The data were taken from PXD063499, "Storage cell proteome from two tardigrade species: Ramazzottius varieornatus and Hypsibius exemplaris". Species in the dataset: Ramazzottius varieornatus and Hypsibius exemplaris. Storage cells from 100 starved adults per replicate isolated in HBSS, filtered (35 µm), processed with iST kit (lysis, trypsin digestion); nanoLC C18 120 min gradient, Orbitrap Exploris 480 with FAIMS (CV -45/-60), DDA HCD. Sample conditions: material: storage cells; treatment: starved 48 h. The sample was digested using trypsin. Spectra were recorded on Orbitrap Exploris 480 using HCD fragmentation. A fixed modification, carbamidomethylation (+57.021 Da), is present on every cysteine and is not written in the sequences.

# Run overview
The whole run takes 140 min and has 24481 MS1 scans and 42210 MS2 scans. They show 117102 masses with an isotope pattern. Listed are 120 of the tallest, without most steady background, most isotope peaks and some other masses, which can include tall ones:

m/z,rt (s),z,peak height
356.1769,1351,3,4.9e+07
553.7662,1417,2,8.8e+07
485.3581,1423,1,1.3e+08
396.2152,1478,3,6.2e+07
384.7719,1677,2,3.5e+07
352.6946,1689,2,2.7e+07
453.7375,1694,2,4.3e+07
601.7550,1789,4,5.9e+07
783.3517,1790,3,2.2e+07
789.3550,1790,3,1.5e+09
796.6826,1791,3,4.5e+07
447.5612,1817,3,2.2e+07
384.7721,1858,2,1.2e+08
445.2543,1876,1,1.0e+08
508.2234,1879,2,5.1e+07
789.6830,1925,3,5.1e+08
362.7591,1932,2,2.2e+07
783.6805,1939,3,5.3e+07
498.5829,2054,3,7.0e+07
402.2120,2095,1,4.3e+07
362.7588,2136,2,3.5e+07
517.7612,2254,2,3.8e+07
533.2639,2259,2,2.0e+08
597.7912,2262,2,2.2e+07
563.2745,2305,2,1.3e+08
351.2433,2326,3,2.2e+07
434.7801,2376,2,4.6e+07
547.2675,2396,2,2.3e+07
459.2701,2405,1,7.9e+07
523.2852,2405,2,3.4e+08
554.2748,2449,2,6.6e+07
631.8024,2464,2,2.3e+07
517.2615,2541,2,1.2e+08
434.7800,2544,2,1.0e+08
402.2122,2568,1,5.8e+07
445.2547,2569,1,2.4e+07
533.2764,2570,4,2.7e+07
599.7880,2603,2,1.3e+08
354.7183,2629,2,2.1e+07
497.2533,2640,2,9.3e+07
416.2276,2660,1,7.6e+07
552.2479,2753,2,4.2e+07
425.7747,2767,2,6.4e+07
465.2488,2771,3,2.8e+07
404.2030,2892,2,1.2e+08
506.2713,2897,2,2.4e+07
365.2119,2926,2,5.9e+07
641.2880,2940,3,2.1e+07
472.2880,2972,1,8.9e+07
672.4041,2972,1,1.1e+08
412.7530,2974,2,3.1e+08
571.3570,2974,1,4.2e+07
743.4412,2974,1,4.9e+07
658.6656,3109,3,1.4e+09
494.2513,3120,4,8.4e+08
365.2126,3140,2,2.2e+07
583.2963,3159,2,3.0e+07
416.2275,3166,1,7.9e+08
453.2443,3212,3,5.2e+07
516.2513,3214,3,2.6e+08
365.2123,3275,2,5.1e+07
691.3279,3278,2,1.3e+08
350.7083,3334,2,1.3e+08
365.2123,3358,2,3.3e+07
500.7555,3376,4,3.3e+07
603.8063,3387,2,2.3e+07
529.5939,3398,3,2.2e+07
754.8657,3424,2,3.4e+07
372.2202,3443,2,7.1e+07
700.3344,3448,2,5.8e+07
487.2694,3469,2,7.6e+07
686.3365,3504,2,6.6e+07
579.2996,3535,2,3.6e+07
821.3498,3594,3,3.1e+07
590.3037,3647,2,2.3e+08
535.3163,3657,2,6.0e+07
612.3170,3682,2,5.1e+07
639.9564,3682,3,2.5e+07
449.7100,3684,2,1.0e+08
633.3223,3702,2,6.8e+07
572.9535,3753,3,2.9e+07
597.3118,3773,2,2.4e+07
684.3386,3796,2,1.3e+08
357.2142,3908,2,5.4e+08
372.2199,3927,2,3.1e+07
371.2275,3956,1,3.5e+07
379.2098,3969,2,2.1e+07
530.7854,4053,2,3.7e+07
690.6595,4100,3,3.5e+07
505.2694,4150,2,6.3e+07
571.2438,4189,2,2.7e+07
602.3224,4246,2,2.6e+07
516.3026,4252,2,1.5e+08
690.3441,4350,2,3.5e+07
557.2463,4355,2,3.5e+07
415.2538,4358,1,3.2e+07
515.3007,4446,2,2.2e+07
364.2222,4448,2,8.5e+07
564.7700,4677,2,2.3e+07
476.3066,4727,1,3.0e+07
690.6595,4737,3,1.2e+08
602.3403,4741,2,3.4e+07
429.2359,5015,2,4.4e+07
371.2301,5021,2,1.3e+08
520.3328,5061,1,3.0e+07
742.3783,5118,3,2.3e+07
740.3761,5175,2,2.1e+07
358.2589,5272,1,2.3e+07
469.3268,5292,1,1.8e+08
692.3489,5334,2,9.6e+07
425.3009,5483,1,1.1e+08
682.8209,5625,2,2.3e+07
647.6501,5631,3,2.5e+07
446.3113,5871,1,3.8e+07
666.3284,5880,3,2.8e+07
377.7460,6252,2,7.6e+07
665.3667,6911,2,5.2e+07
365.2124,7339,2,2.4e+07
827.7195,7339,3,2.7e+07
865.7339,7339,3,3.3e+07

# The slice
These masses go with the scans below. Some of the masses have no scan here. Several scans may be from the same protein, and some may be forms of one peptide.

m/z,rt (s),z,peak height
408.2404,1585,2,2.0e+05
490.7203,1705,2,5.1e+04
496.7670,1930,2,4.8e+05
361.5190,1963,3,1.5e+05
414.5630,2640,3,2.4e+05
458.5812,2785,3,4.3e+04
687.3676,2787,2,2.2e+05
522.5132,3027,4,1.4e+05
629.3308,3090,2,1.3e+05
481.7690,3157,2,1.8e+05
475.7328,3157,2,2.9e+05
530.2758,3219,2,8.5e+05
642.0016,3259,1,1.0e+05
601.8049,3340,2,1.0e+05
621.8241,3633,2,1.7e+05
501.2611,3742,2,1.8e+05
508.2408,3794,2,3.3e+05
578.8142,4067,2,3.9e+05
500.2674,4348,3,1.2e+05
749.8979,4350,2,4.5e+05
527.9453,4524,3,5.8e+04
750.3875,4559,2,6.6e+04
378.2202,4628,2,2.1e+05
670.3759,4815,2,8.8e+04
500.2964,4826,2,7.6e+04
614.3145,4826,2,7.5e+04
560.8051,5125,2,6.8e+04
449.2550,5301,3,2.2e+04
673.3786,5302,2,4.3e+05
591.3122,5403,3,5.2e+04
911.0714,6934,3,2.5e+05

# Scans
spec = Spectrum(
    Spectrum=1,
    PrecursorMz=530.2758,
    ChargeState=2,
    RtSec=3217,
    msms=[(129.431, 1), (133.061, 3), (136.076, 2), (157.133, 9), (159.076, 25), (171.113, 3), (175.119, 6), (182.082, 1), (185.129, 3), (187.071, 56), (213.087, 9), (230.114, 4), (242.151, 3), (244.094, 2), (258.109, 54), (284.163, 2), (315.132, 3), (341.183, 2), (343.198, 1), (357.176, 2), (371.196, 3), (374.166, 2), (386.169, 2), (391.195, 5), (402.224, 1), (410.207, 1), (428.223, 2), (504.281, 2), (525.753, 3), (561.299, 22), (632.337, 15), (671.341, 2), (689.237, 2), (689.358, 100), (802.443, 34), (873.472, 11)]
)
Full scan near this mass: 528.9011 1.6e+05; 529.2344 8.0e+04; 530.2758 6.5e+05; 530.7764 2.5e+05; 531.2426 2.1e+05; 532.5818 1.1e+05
Peak labels: 175.119: y1; 391.195: y3; 504.281: y4; 561.299: y5; 632.337: y6; 689.358: y7; 802.443: y8; 873.472: y9; 187.071: b2; 258.109: b3; 371.196: b4; 374.166: y3-NH3; 671.341: y7-H2O; 410.207: b5-H2O; 159.076: a2; 230.114: a3; 343.198: a4; 157.133: int AL-CO; 171.113: int LG; 185.129: int AL; 242.151: int ALG
Peptide call: DAALGAGLSER
Estimated confidence: very strong
Source protein: acetyl-CoA C-acyltransferase (BV898_11397, A0A1W0WGU0)

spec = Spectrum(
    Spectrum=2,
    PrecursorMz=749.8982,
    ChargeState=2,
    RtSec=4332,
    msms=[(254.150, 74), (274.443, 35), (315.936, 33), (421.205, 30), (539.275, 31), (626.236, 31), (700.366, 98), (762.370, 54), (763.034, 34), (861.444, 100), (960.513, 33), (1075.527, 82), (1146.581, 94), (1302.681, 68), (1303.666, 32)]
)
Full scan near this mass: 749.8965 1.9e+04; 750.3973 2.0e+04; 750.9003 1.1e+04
Peak labels: 762.370: y7; 861.444: y8; 960.513: y9; 1075.527: y10; 1146.581: y11; 1302.681: y13; 700.366: y14++; 254.150: b3; 539.275: b6
Peptide call: VPGVADVVTSDNGIR
Estimated confidence: very strong
Source protein: acetyl-CoA C-acyltransferase (BV898_11397, A0A1W0WGU0)

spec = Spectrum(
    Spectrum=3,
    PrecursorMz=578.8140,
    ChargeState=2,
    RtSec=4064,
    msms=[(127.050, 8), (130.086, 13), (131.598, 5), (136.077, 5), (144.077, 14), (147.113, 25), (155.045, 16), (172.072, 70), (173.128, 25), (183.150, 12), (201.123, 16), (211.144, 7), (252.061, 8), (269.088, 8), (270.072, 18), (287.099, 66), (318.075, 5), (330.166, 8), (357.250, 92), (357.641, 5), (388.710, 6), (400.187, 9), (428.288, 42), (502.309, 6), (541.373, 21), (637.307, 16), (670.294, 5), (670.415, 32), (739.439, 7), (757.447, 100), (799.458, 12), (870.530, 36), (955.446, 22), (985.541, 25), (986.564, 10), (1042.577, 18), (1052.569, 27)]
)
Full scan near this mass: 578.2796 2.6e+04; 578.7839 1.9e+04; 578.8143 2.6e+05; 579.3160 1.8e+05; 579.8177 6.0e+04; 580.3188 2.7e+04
Peak labels: 147.113: y1; 357.250: y3; 428.288: y4; 541.373: y5; 670.415: y6; 757.447: y7; 870.530: y8; 1042.577: y10; 172.072: b2; 287.099: b3; 400.187: b4; 130.086: y1-NH3; 739.439: y7-H2O; 155.045: b2-NH3; 269.088: b3-H2O; 270.072: b3-NH3; 144.077: a2; 173.128: int LS-CO; 183.150: int PI-CO; 201.123: int LS; 211.144: int PI; 330.166: int LSE
Peptide call: NGDLSEIAPIK
Estimated confidence: very strong
Source protein: acetyl-CoA C-acyltransferase (BV898_11397, A0A1W0WGU0)

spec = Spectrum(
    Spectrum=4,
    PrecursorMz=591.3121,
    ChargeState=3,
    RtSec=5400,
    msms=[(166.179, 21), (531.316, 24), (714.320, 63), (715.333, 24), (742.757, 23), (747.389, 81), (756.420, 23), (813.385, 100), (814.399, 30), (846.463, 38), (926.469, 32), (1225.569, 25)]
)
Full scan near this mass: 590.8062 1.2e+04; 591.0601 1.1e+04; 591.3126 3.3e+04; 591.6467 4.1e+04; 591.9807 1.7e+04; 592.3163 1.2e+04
Peak labels: 531.316: y5; 747.389: y7; 846.463: y8; 714.320: b7; 813.385: b8; 926.469: b9
Peptide call: SGHIGDFVIVSEEAIAK
Estimated confidence: strong
Source protein: Alanine--tRNA ligase (BV898_02590, A0A1W0X874)

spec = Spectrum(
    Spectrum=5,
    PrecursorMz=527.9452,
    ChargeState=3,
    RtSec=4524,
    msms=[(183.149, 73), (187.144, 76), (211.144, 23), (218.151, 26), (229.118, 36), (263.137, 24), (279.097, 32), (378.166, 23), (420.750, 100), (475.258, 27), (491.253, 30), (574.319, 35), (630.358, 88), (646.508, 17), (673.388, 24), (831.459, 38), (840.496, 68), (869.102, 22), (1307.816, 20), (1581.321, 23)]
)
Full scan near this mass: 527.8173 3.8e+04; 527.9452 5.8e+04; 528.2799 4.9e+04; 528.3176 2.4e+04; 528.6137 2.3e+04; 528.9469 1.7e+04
Peak labels: 218.151: y2; 475.258: y4; 574.319: y5; 673.388: y6; 831.459: y8; 229.118: b2; 491.253: b4; 378.166: int DYV
Peptide call: IDYVIM(+15.99)GTVVQEAK
Estimated confidence: very strong
Source protein: acetyl-CoA C-acyltransferase (BV898_11397, A0A1W0WGU0)

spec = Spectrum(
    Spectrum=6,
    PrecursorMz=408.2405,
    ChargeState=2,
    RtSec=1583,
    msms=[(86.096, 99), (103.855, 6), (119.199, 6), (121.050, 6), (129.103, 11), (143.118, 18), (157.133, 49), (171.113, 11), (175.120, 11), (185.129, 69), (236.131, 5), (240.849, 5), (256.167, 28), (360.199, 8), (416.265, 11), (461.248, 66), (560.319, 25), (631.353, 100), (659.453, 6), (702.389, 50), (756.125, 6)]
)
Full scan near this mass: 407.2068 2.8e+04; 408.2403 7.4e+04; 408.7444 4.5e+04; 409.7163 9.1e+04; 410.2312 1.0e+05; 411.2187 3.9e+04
Peak labels: 175.120: y1; 360.199: y3; 461.248: y4; 560.319: y5; 631.353: y6; 702.389: y7; 185.129: b2; 256.167: b3; 157.133: a2; 143.118: int AV-CO; 171.113: int AV; 86.096: L/I immonium
Peptide call: LAAVTANR
Estimated confidence: very strong
Source protein: acetyl-CoA C-acyltransferase (BV898_11397, A0A1W0WGU0)

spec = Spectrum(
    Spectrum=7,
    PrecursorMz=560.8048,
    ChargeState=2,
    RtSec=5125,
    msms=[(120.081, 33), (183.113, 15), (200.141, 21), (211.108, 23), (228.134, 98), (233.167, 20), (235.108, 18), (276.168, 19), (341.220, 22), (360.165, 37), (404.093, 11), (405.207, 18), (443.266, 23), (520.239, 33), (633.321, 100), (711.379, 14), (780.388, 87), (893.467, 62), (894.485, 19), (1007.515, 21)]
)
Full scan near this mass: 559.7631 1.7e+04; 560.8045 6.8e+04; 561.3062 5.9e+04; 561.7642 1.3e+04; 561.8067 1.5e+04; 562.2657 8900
Peak labels: 276.168: y2; 405.207: y3; 520.239: y4; 633.321: y5; 780.388: y6; 893.467: y7; 1007.515: y8; 228.134: b2; 341.220: b3; 211.108: b2-NH3; 200.141: a2; 120.081: F immonium
Peptide call: LNLFIDETR
Estimated confidence: very strong
Source protein: Alanine--tRNA ligase (BV898_02590, A0A1W0X874)

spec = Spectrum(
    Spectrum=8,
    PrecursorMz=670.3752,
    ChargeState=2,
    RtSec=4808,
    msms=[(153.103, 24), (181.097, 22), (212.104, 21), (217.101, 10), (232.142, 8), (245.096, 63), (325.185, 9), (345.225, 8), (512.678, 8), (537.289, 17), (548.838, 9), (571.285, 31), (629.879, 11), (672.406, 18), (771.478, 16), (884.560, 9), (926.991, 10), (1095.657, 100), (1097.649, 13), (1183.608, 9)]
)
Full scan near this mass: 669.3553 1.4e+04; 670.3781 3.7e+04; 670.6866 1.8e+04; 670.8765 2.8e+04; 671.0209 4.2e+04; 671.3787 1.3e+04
Peak labels: 345.225: y3; 672.406: y6; 771.478: y7; 884.560: y8; 1095.657: y10; 245.096: b2; 181.097: b2-CH4SO; 217.101: a2; 212.104: int PN
Peptide call: PM(+15.99)PNIVLVDAVR
Estimated confidence: strong
Source protein: acetyl-CoA C-acyltransferase (BV898_11397, A0A1W0WGU0)

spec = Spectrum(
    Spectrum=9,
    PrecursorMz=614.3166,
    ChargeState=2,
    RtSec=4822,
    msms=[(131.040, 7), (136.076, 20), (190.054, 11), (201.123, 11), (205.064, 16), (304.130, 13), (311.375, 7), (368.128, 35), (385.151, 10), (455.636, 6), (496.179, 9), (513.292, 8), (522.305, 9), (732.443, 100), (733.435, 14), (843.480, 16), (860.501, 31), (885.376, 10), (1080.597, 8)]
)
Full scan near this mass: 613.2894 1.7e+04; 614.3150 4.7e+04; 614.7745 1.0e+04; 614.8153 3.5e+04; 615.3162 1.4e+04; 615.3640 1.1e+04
Peak labels: 522.305: y4; 732.443: y6; 860.501: y7; 1080.597: y9; 205.064: b2; 368.128: b3; 496.179: b4; 843.480: y7-NH3; 304.130: b3-CH4SO; 136.076: Y immonium
Peptide call: M(+15.99)GYQPLAYLR
Estimated confidence: very strong
Source protein: acetyl-CoA C-acyltransferase (BV898_11397, A0A1W0WGU0)

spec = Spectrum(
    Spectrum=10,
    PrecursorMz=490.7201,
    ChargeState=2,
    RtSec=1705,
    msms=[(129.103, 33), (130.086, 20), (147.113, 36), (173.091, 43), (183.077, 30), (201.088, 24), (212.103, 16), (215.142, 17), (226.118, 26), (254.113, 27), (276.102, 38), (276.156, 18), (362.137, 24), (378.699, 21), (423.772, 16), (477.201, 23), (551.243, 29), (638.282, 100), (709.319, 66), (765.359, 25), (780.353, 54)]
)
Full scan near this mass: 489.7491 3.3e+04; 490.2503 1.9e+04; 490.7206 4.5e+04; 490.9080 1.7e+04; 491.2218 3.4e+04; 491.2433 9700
Peak labels: 147.113: y1; 276.156: y2; 551.243: y4; 638.282: y5; 709.319: y6; 780.353: y7; 201.088: b2; 129.103: y1-H2O; 130.086: y1-NH3; 477.201: y3-NH3; 183.077: b2-H2O; 254.113: b3-H2O; 173.091: a2
Peptide call: EAAASGW(+31.99)EK
Estimated confidence: strong
Source protein: acetyl-CoA C-acyltransferase (BV898_11397, A0A1W0WGU0)

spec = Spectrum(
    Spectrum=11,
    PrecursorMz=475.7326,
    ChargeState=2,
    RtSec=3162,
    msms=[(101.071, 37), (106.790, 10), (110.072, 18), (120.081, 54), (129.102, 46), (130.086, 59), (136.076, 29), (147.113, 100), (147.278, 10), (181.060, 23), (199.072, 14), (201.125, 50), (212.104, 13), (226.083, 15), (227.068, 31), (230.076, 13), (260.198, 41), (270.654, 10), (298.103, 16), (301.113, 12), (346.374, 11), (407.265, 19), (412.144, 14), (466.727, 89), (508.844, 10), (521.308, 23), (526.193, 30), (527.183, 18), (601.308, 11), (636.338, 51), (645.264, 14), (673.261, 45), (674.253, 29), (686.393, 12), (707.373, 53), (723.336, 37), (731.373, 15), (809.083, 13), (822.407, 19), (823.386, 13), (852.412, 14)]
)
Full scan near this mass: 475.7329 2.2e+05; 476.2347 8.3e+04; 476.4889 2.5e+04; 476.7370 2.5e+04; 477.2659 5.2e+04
Peak labels: 147.113: y1; 260.198: y2; 407.265: y3; 521.308: y4; 636.338: y5; 707.373: y6; 822.407: y7; 129.102: y1-H2O; 130.086: y1-NH3; 226.083: b2-H2O; 227.068: b2-NH3; 298.103: b3-NH3; 412.144: b4-H2O; 526.193: b5-H2O; 673.261: b6-H2O; 101.071: a1; 466.727: precursor-H2O++; 230.076: int DN; 301.113: int ADN; 120.081: F immonium
Peptide call: QDADNFLK
Estimated confidence: very strong
Source protein: Sodium/potassium-transporting ATPase subunit beta-2 (BV898_03425, A0A1W0X5I2)

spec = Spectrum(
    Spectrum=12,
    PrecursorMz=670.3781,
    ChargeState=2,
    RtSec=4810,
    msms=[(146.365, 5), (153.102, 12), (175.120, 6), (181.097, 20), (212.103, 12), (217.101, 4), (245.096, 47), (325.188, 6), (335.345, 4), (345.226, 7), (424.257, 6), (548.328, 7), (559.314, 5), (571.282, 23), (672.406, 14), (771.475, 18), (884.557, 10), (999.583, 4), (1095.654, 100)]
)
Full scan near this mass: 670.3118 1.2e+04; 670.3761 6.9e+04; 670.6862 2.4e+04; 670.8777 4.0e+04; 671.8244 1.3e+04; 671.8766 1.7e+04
Same precursor as scan 8 and at about the same time. Recurring here: scan 8's b2, y3, y6, y7, y8 and y10.
Peak labels: 175.120: y1; 345.226: y3; 559.314: y5; 672.406: y6; 771.475: y7; 884.557: y8; 1095.654: y10; 548.328: y10++; 245.096: b2; 181.097: b2-CH4SO; 217.101: a2; 212.103: int PN; 325.188: int PNI; 424.257: int PNIV
Peptide call: PM(+15.99)PNIVLVDAVR
Estimated confidence: strong
Source protein: acetyl-CoA C-acyltransferase (BV898_11397, A0A1W0WGU0)

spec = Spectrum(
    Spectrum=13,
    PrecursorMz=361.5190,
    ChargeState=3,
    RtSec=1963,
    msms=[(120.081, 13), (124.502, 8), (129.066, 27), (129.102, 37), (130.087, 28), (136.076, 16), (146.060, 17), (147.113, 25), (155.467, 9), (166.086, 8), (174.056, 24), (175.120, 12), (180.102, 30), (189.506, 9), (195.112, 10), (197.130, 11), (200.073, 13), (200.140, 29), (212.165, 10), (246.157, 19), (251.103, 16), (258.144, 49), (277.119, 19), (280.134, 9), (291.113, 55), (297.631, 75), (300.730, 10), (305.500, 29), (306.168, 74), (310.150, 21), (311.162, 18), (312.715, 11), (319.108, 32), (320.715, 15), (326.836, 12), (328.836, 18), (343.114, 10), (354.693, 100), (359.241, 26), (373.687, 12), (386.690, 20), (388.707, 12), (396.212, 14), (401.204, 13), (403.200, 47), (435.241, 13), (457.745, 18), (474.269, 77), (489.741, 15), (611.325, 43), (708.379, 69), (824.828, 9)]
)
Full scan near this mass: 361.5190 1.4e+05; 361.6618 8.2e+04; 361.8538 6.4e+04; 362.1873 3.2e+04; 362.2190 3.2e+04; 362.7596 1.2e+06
Peak labels: 175.120: y1; 246.157: y2; 359.241: y3; 474.269: y4; 611.325: y5; 306.168: y5++; 708.379: y6; 354.693: y6++; 200.140: a2
Peptide call: NLM(+15.99)PHDLAR
Estimated confidence: very strong
Source protein: acetyl-CoA C-acyltransferase (BV898_11397, A0A1W0WGU0)

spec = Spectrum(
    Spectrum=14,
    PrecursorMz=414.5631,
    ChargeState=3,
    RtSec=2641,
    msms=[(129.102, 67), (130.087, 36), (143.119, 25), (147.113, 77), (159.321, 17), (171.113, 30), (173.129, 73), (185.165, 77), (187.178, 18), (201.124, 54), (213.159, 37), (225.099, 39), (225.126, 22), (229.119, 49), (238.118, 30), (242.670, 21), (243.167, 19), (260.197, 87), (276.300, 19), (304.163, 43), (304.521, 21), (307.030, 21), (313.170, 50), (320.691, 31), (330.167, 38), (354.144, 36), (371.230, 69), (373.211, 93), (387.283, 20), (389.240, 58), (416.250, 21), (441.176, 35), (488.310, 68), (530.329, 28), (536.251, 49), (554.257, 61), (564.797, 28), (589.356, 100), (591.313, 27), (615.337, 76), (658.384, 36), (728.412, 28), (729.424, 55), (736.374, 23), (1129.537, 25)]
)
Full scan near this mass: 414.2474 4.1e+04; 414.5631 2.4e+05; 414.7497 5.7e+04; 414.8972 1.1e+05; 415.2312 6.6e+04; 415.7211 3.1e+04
Peak labels: 147.113: y1; 260.197: y2; 389.240: y3; 488.310: y4; 589.356: y5; 564.797: y10++; 201.124: b2; 554.257: b5; 129.102: y1-H2O; 130.087: y1-NH3; 371.230: y3-H2O; 536.251: b5-H2O; 173.129: a2; 225.099: int SH; 229.119: int VE; 330.167: int TVE; 354.144: int SHE; 441.176: int SHES
Peptide call: LSHESVTVELK
Estimated confidence: very strong
Source protein: Small nuclear ribonucleoprotein Sm D1 (BV898_09058, A0A1W0WP11)

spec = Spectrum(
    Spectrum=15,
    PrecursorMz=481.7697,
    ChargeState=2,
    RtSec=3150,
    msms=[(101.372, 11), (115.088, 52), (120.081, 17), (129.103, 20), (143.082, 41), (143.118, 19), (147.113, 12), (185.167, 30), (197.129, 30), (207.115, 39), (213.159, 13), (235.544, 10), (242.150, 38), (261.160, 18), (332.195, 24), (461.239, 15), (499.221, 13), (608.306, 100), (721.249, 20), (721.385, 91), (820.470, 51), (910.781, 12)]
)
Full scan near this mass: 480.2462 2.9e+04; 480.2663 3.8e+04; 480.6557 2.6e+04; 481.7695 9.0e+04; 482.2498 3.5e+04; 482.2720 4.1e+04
Peak labels: 147.113: y1; 332.195: y3; 461.239: y4; 608.306: y5; 721.385: y6; 820.470: y7; 143.082: b2; 242.150: b3; 129.103: y1-H2O; 115.088: a2; 185.167: int VL-CO; 213.159: int VL; 261.160: int LF; 120.081: F immonium
Peptide call: AAVLFEQGK
Estimated confidence: very strong
Source protein: Stress-induced-phosphoprotein 1 (RvY_09534-1, A0A1D1V9N3, Ramazzottius varieornatus)

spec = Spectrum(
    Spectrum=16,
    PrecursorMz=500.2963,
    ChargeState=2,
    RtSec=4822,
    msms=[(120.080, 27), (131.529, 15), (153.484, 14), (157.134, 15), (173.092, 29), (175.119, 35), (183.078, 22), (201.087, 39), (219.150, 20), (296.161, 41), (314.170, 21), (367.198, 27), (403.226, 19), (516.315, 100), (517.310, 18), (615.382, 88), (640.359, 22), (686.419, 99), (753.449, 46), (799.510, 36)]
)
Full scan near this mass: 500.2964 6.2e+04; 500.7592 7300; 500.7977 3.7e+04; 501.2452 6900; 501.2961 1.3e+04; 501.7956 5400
Peak labels: 175.119: y1; 403.226: y3; 516.315: y4; 615.382: y5; 686.419: y6; 799.510: y7; 201.087: b2; 314.170: b3; 183.078: b2-H2O; 296.161: b3-H2O; 367.198: b4-H2O; 173.092: a2
Peptide call: EALAVILDR
Estimated confidence: very strong
Source protein: Serine hydrolase-like protein (BV898_07529, A0A1W0WT19)

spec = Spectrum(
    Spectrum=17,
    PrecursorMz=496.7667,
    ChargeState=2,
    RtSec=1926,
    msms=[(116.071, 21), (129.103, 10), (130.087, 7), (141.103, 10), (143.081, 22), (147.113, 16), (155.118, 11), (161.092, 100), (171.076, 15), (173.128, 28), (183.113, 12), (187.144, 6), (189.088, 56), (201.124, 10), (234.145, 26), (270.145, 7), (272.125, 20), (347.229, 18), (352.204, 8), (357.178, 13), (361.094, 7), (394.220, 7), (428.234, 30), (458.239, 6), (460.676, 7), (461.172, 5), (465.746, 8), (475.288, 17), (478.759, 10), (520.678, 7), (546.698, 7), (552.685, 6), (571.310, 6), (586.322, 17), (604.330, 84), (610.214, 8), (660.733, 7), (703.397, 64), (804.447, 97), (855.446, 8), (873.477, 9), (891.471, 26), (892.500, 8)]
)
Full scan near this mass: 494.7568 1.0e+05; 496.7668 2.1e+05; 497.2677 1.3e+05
Peak labels: 147.113: y1; 234.145: y2; 347.229: y3; 475.288: y4; 604.330: y5; 703.397: y6; 352.204: y6++; 804.447: y7; 891.471: y8; 189.088: b2; 129.103: y1-H2O; 130.087: y1-NH3; 586.322: y5-H2O; 873.477: y8-H2O; 171.076: b2-H2O; 272.125: b3-H2O; 161.092: a2; 173.128: int TV-CO; 183.113: int TV-H2O; 201.124: int TV; 357.178: int VEQ
Peptide call: TSTVEQLSK
Estimated confidence: very strong
Source protein: acetyl-CoA C-acyltransferase (BV898_11397, A0A1W0WGU0)

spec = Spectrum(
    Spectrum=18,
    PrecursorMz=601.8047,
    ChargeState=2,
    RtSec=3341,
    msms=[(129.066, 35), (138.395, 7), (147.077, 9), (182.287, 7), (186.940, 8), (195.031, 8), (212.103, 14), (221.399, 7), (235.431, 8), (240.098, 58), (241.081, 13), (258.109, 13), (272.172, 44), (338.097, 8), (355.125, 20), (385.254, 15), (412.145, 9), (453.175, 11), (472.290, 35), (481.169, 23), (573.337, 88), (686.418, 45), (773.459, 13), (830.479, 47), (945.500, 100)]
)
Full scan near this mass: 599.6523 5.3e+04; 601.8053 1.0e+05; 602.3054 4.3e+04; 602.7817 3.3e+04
Peak labels: 272.172: y2; 385.254: y3; 472.290: y4; 573.337: y5; 686.418: y6; 773.459: y7; 830.479: y8; 945.500: y9; 258.109: b2; 240.098: b2-H2O; 241.081: b2-NH3; 355.125: b3-H2O; 412.145: b4-H2O
Peptide call: EQDGSLTSLPR
Estimated confidence: very strong
Source protein: Alanine--tRNA ligase (BV898_02590, A0A1W0X874)

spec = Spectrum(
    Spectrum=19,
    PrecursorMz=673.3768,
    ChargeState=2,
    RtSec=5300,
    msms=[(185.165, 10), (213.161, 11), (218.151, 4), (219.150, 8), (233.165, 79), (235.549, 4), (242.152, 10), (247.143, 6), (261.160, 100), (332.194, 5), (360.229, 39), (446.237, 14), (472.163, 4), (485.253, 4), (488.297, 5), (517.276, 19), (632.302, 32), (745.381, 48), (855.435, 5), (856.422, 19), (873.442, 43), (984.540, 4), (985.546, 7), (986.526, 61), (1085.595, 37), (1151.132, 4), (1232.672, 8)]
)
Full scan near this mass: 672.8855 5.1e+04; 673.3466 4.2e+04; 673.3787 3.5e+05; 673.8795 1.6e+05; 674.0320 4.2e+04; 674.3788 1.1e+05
Peak labels: 218.151: y2; 332.194: y3; 446.237: y5; 517.276: y6; 632.302: y7; 745.381: y8; 873.442: y9; 986.526: y10; 1085.595: y11; 1232.672: y12; 261.160: b2; 360.229: b3; 855.435: y9-H2O; 856.422: y9-NH3; 485.253: y10-NH3++; 233.165: a2; 185.165: int VL-CO; 213.161: int VL; 219.150: int FV-CO; 242.152: int LQ; 247.143: int FV
Peptide call: IFVLQLDAGGNAK
Estimated confidence: very strong
Source protein: Alanine--tRNA ligase (BV898_02590, A0A1W0X874)

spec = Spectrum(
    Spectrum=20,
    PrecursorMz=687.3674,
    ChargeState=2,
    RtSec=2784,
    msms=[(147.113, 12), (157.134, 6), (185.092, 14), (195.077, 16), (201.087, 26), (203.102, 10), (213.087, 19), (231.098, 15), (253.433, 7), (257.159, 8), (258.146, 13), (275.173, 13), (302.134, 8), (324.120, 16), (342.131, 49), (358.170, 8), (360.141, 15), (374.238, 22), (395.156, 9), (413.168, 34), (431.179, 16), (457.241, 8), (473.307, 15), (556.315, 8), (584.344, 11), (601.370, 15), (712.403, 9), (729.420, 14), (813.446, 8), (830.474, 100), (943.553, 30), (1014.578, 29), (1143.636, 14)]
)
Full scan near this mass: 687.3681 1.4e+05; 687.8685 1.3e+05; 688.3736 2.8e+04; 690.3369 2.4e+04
Peak labels: 147.113: y1; 275.173: y2; 374.238: y3; 473.307: y4; 601.370: y5; 729.420: y6; 830.474: y7; 943.553: y8; 1014.578: y9; 1143.636: y10; 231.098: b2; 360.141: b3; 431.179: b4; 257.159: y2-H2O; 258.146: y2-NH3; 584.344: y5-NH3; 712.403: y6-NH3; 813.446: y7-NH3; 213.087: b2-H2O; 342.131: b3-H2O; 413.168: b4-H2O; 203.102: a2; 201.087: int EA; 302.134: int TEA; 358.170: int TQQ; 457.241: int TQQV
Peptide call: ETEAITQQVVQK
Estimated confidence: very strong
Source protein: Alanine--tRNA ligase (BV898_02590, A0A1W0X874)

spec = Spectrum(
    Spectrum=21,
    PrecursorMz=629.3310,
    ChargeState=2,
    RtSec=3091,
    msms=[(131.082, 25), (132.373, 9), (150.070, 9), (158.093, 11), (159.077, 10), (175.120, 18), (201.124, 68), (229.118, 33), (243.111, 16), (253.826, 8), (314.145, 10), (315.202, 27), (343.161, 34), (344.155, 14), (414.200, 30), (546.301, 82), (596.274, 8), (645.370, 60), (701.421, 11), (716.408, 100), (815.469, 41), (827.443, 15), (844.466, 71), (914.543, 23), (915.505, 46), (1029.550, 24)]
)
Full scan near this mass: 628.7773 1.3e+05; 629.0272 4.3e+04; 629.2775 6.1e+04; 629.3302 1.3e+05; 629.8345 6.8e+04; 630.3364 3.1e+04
Peak labels: 175.120: y1; 546.301: y5; 645.370: y6; 716.408: y7; 844.466: y8; 915.505: y9; 1029.550: y10; 229.118: b2; 343.161: b3; 414.200: b4; 158.093: y1-NH3; 827.443: y8-NH3; 596.274: b6-NH3; 201.124: a2; 131.082: int GT-CO; 159.077: int GT; 314.145: int NAQ
Peptide call: DLNAQAVGTNVR
Estimated confidence: very strong
Source protein: Alanine--tRNA ligase (BV898_02590, A0A1W0X874)

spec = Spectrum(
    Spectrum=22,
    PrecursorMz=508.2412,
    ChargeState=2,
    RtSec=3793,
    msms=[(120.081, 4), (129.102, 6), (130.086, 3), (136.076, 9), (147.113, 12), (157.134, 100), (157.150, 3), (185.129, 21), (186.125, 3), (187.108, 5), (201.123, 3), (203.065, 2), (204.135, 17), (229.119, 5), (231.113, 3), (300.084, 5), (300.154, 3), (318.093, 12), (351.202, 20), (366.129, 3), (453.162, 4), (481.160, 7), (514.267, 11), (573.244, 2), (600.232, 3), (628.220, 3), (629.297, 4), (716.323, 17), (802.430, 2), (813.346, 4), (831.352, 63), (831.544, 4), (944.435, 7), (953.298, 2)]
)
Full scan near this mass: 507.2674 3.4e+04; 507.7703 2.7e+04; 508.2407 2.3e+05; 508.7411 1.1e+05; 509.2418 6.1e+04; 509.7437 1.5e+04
Peak labels: 147.113: y1; 204.135: y2; 351.202: y3; 514.267: y4; 629.297: y5; 716.323: y6; 831.352: y7; 944.435: y8; 185.129: b2; 300.154: b3; 129.102: y1-H2O; 130.086: y1-NH3; 186.125: y2-H2O; 187.108: y2-NH3; 813.346: y7-H2O; 157.134: a2; 201.123: int LD-CO; 203.065: int DS; 229.119: int LD; 300.084: int DSD-H2O; 318.093: int DSD; 366.129: int SDY; 481.160: int DSDY; 120.081: F immonium; 136.076: Y immonium
Peptide call: ALDSDYFGK
Estimated confidence: very strong
Source protein: acetyl-CoA C-acyltransferase (BV898_11397, A0A1W0WGU0)

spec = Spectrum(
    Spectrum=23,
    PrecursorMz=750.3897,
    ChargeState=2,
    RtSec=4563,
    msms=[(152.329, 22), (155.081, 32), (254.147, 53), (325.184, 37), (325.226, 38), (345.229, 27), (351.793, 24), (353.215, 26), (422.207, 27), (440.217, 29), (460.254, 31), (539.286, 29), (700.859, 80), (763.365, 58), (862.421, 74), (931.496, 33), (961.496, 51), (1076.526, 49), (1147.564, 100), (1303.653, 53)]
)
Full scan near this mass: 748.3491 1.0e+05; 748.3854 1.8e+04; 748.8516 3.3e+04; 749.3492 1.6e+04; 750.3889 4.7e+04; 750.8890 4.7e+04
Against scan 2, this peptide measures about 0.98 Da heavier. Recurring here: scan 2's b3 and b6. Shifted by that mass: scan 2's y7 to 763.365, y8 to 862.421, y9 to 961.496, y10 to 1076.526, y11 to 1147.564.
Peak labels: 345.229: y3; 460.254: y4; 763.365: y7; 862.421: y8; 961.496: y9; 1076.526: y10; 1147.564: y11; 1303.653: y13; 700.859: y14++; 254.147: b3; 353.215: b4; 539.286: b6; 325.226: a4; 155.081: int PG; 440.217: int PGVAD
Peptide call: VPGVADVVTSDN(+0.98)GIR
Estimated confidence: very strong
Source protein: acetyl-CoA C-acyltransferase (BV898_11397, A0A1W0WGU0)

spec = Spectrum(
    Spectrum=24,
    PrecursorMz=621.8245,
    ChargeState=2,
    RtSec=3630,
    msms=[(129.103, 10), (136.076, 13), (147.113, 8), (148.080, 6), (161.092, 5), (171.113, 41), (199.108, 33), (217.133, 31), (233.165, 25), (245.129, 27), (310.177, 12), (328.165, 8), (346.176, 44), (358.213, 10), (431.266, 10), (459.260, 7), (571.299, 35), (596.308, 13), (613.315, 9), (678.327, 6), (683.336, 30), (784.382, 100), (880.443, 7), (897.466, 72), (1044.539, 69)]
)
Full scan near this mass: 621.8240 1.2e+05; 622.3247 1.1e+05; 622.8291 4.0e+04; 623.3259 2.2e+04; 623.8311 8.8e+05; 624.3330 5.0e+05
Peak labels: 147.113: y1; 310.177: y2; 596.308: y5; 683.336: y6; 784.382: y7; 897.466: y8; 1044.539: y9; 571.299: y10++; 199.108: b2; 346.176: b3; 459.260: b4; 129.103: y1-H2O; 880.443: y8-NH3; 328.165: b3-H2O; 171.113: a2; 431.266: a4; 613.315: precursor-NH3++; 217.133: int PF-CO; 245.129: int PF; 358.213: int PFL; 136.076: Y immonium
Peptide call: TPFLTSGTQYK
Estimated confidence: very strong
Source protein: acetyl-CoA C-acyltransferase (BV898_11397, A0A1W0WGU0)

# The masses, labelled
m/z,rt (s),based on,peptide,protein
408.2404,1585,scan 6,LAAVTANR,acetyl-CoA C-acyltransferase (A0A1W0WGU0)
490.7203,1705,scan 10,EAAASGW(+31.99)EK,acetyl-CoA C-acyltransferase (A0A1W0WGU0)
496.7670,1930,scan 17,TSTVEQLSK,acetyl-CoA C-acyltransferase (A0A1W0WGU0)
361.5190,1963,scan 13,NLM(+15.99)PHDLAR,acetyl-CoA C-acyltransferase (A0A1W0WGU0)
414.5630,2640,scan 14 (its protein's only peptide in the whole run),LSHESVTVELK,Small nuclear ribonucleoprotein Sm D1 (A0A1W0WP11) (rests on one peptide)
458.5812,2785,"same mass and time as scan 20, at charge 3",ETEAITQQVVQK,Alanine--tRNA ligase (A0A1W0X874)
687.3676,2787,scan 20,ETEAITQQVVQK,Alanine--tRNA ligase (A0A1W0X874)
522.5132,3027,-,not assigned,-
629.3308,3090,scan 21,DLNAQAVGTNVR,Alanine--tRNA ligase (A0A1W0X874)
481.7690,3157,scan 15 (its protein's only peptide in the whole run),AAVLFEQGK,Stress-induced-phosphoprotein 1 (A0A1D1V9N3) (rests on one peptide)
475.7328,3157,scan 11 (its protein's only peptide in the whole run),QDADNFLK,Sodium/potassium-transporting ATPase subunit beta-2 (A0A1W0X5I2) (rests on one peptide)
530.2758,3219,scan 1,DAALGAGLSER,acetyl-CoA C-acyltransferase (A0A1W0WGU0)
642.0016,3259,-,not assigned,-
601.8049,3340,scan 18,EQDGSLTSLPR,Alanine--tRNA ligase (A0A1W0X874)
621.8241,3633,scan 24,TPFLTSGTQYK,acetyl-CoA C-acyltransferase (A0A1W0WGU0)
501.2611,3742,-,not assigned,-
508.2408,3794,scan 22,ALDSDYFGK,acetyl-CoA C-acyltransferase (A0A1W0WGU0)
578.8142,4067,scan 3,NGDLSEIAPIK,acetyl-CoA C-acyltransferase (A0A1W0WGU0)
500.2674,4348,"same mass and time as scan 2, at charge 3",VPGVADVVTSDNGIR,acetyl-CoA C-acyltransferase (A0A1W0WGU0)
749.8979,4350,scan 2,VPGVADVVTSDNGIR,acetyl-CoA C-acyltransferase (A0A1W0WGU0)
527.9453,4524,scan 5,IDYVIM(+15.99)GTVVQEAK,acetyl-CoA C-acyltransferase (A0A1W0WGU0)
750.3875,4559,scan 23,VPGVADVVTSDN(+0.98)GIR,acetyl-CoA C-acyltransferase (A0A1W0WGU0)
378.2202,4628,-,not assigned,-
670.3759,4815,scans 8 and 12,PM(+15.99)PNIVLVDAVR,acetyl-CoA C-acyltransferase (A0A1W0WGU0)
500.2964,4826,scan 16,EALAVILDR,Serine hydrolase-like protein (A0A1W0WT19)
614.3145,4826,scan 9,M(+15.99)GYQPLAYLR,acetyl-CoA C-acyltransferase (A0A1W0WGU0)
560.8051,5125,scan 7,LNLFIDETR,Alanine--tRNA ligase (A0A1W0X874)
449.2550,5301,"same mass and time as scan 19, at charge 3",IFVLQLDAGGNAK,Alanine--tRNA ligase (A0A1W0X874)
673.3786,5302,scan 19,IFVLQLDAGGNAK,Alanine--tRNA ligase (A0A1W0X874)
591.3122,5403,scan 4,SGHIGDFVIVSEEAIAK,Alanine--tRNA ligase (A0A1W0X874)
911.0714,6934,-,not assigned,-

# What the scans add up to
- Scans 1, 2, 3, 5, 6, 8, 9, 10, 12, 13, 17, 22, 23 and 24: 12 peptides of acetyl-CoA C-acyltransferase (BV898_11397, A0A1W0WGU0). These scans cover residues 38-46, 65-96, 113-126, 133-143, 274-308, 346-355, 409-417 and 454-461 of its 499 residues.
- Scans 4, 7, 18, 19, 20 and 21: 6 peptides of Alanine--tRNA ligase (BV898_02590, A0A1W0X874). These scans cover residues 225-235, 590-598, 654-665, 734-750, 860-872 and 938-949 of its 966 residues.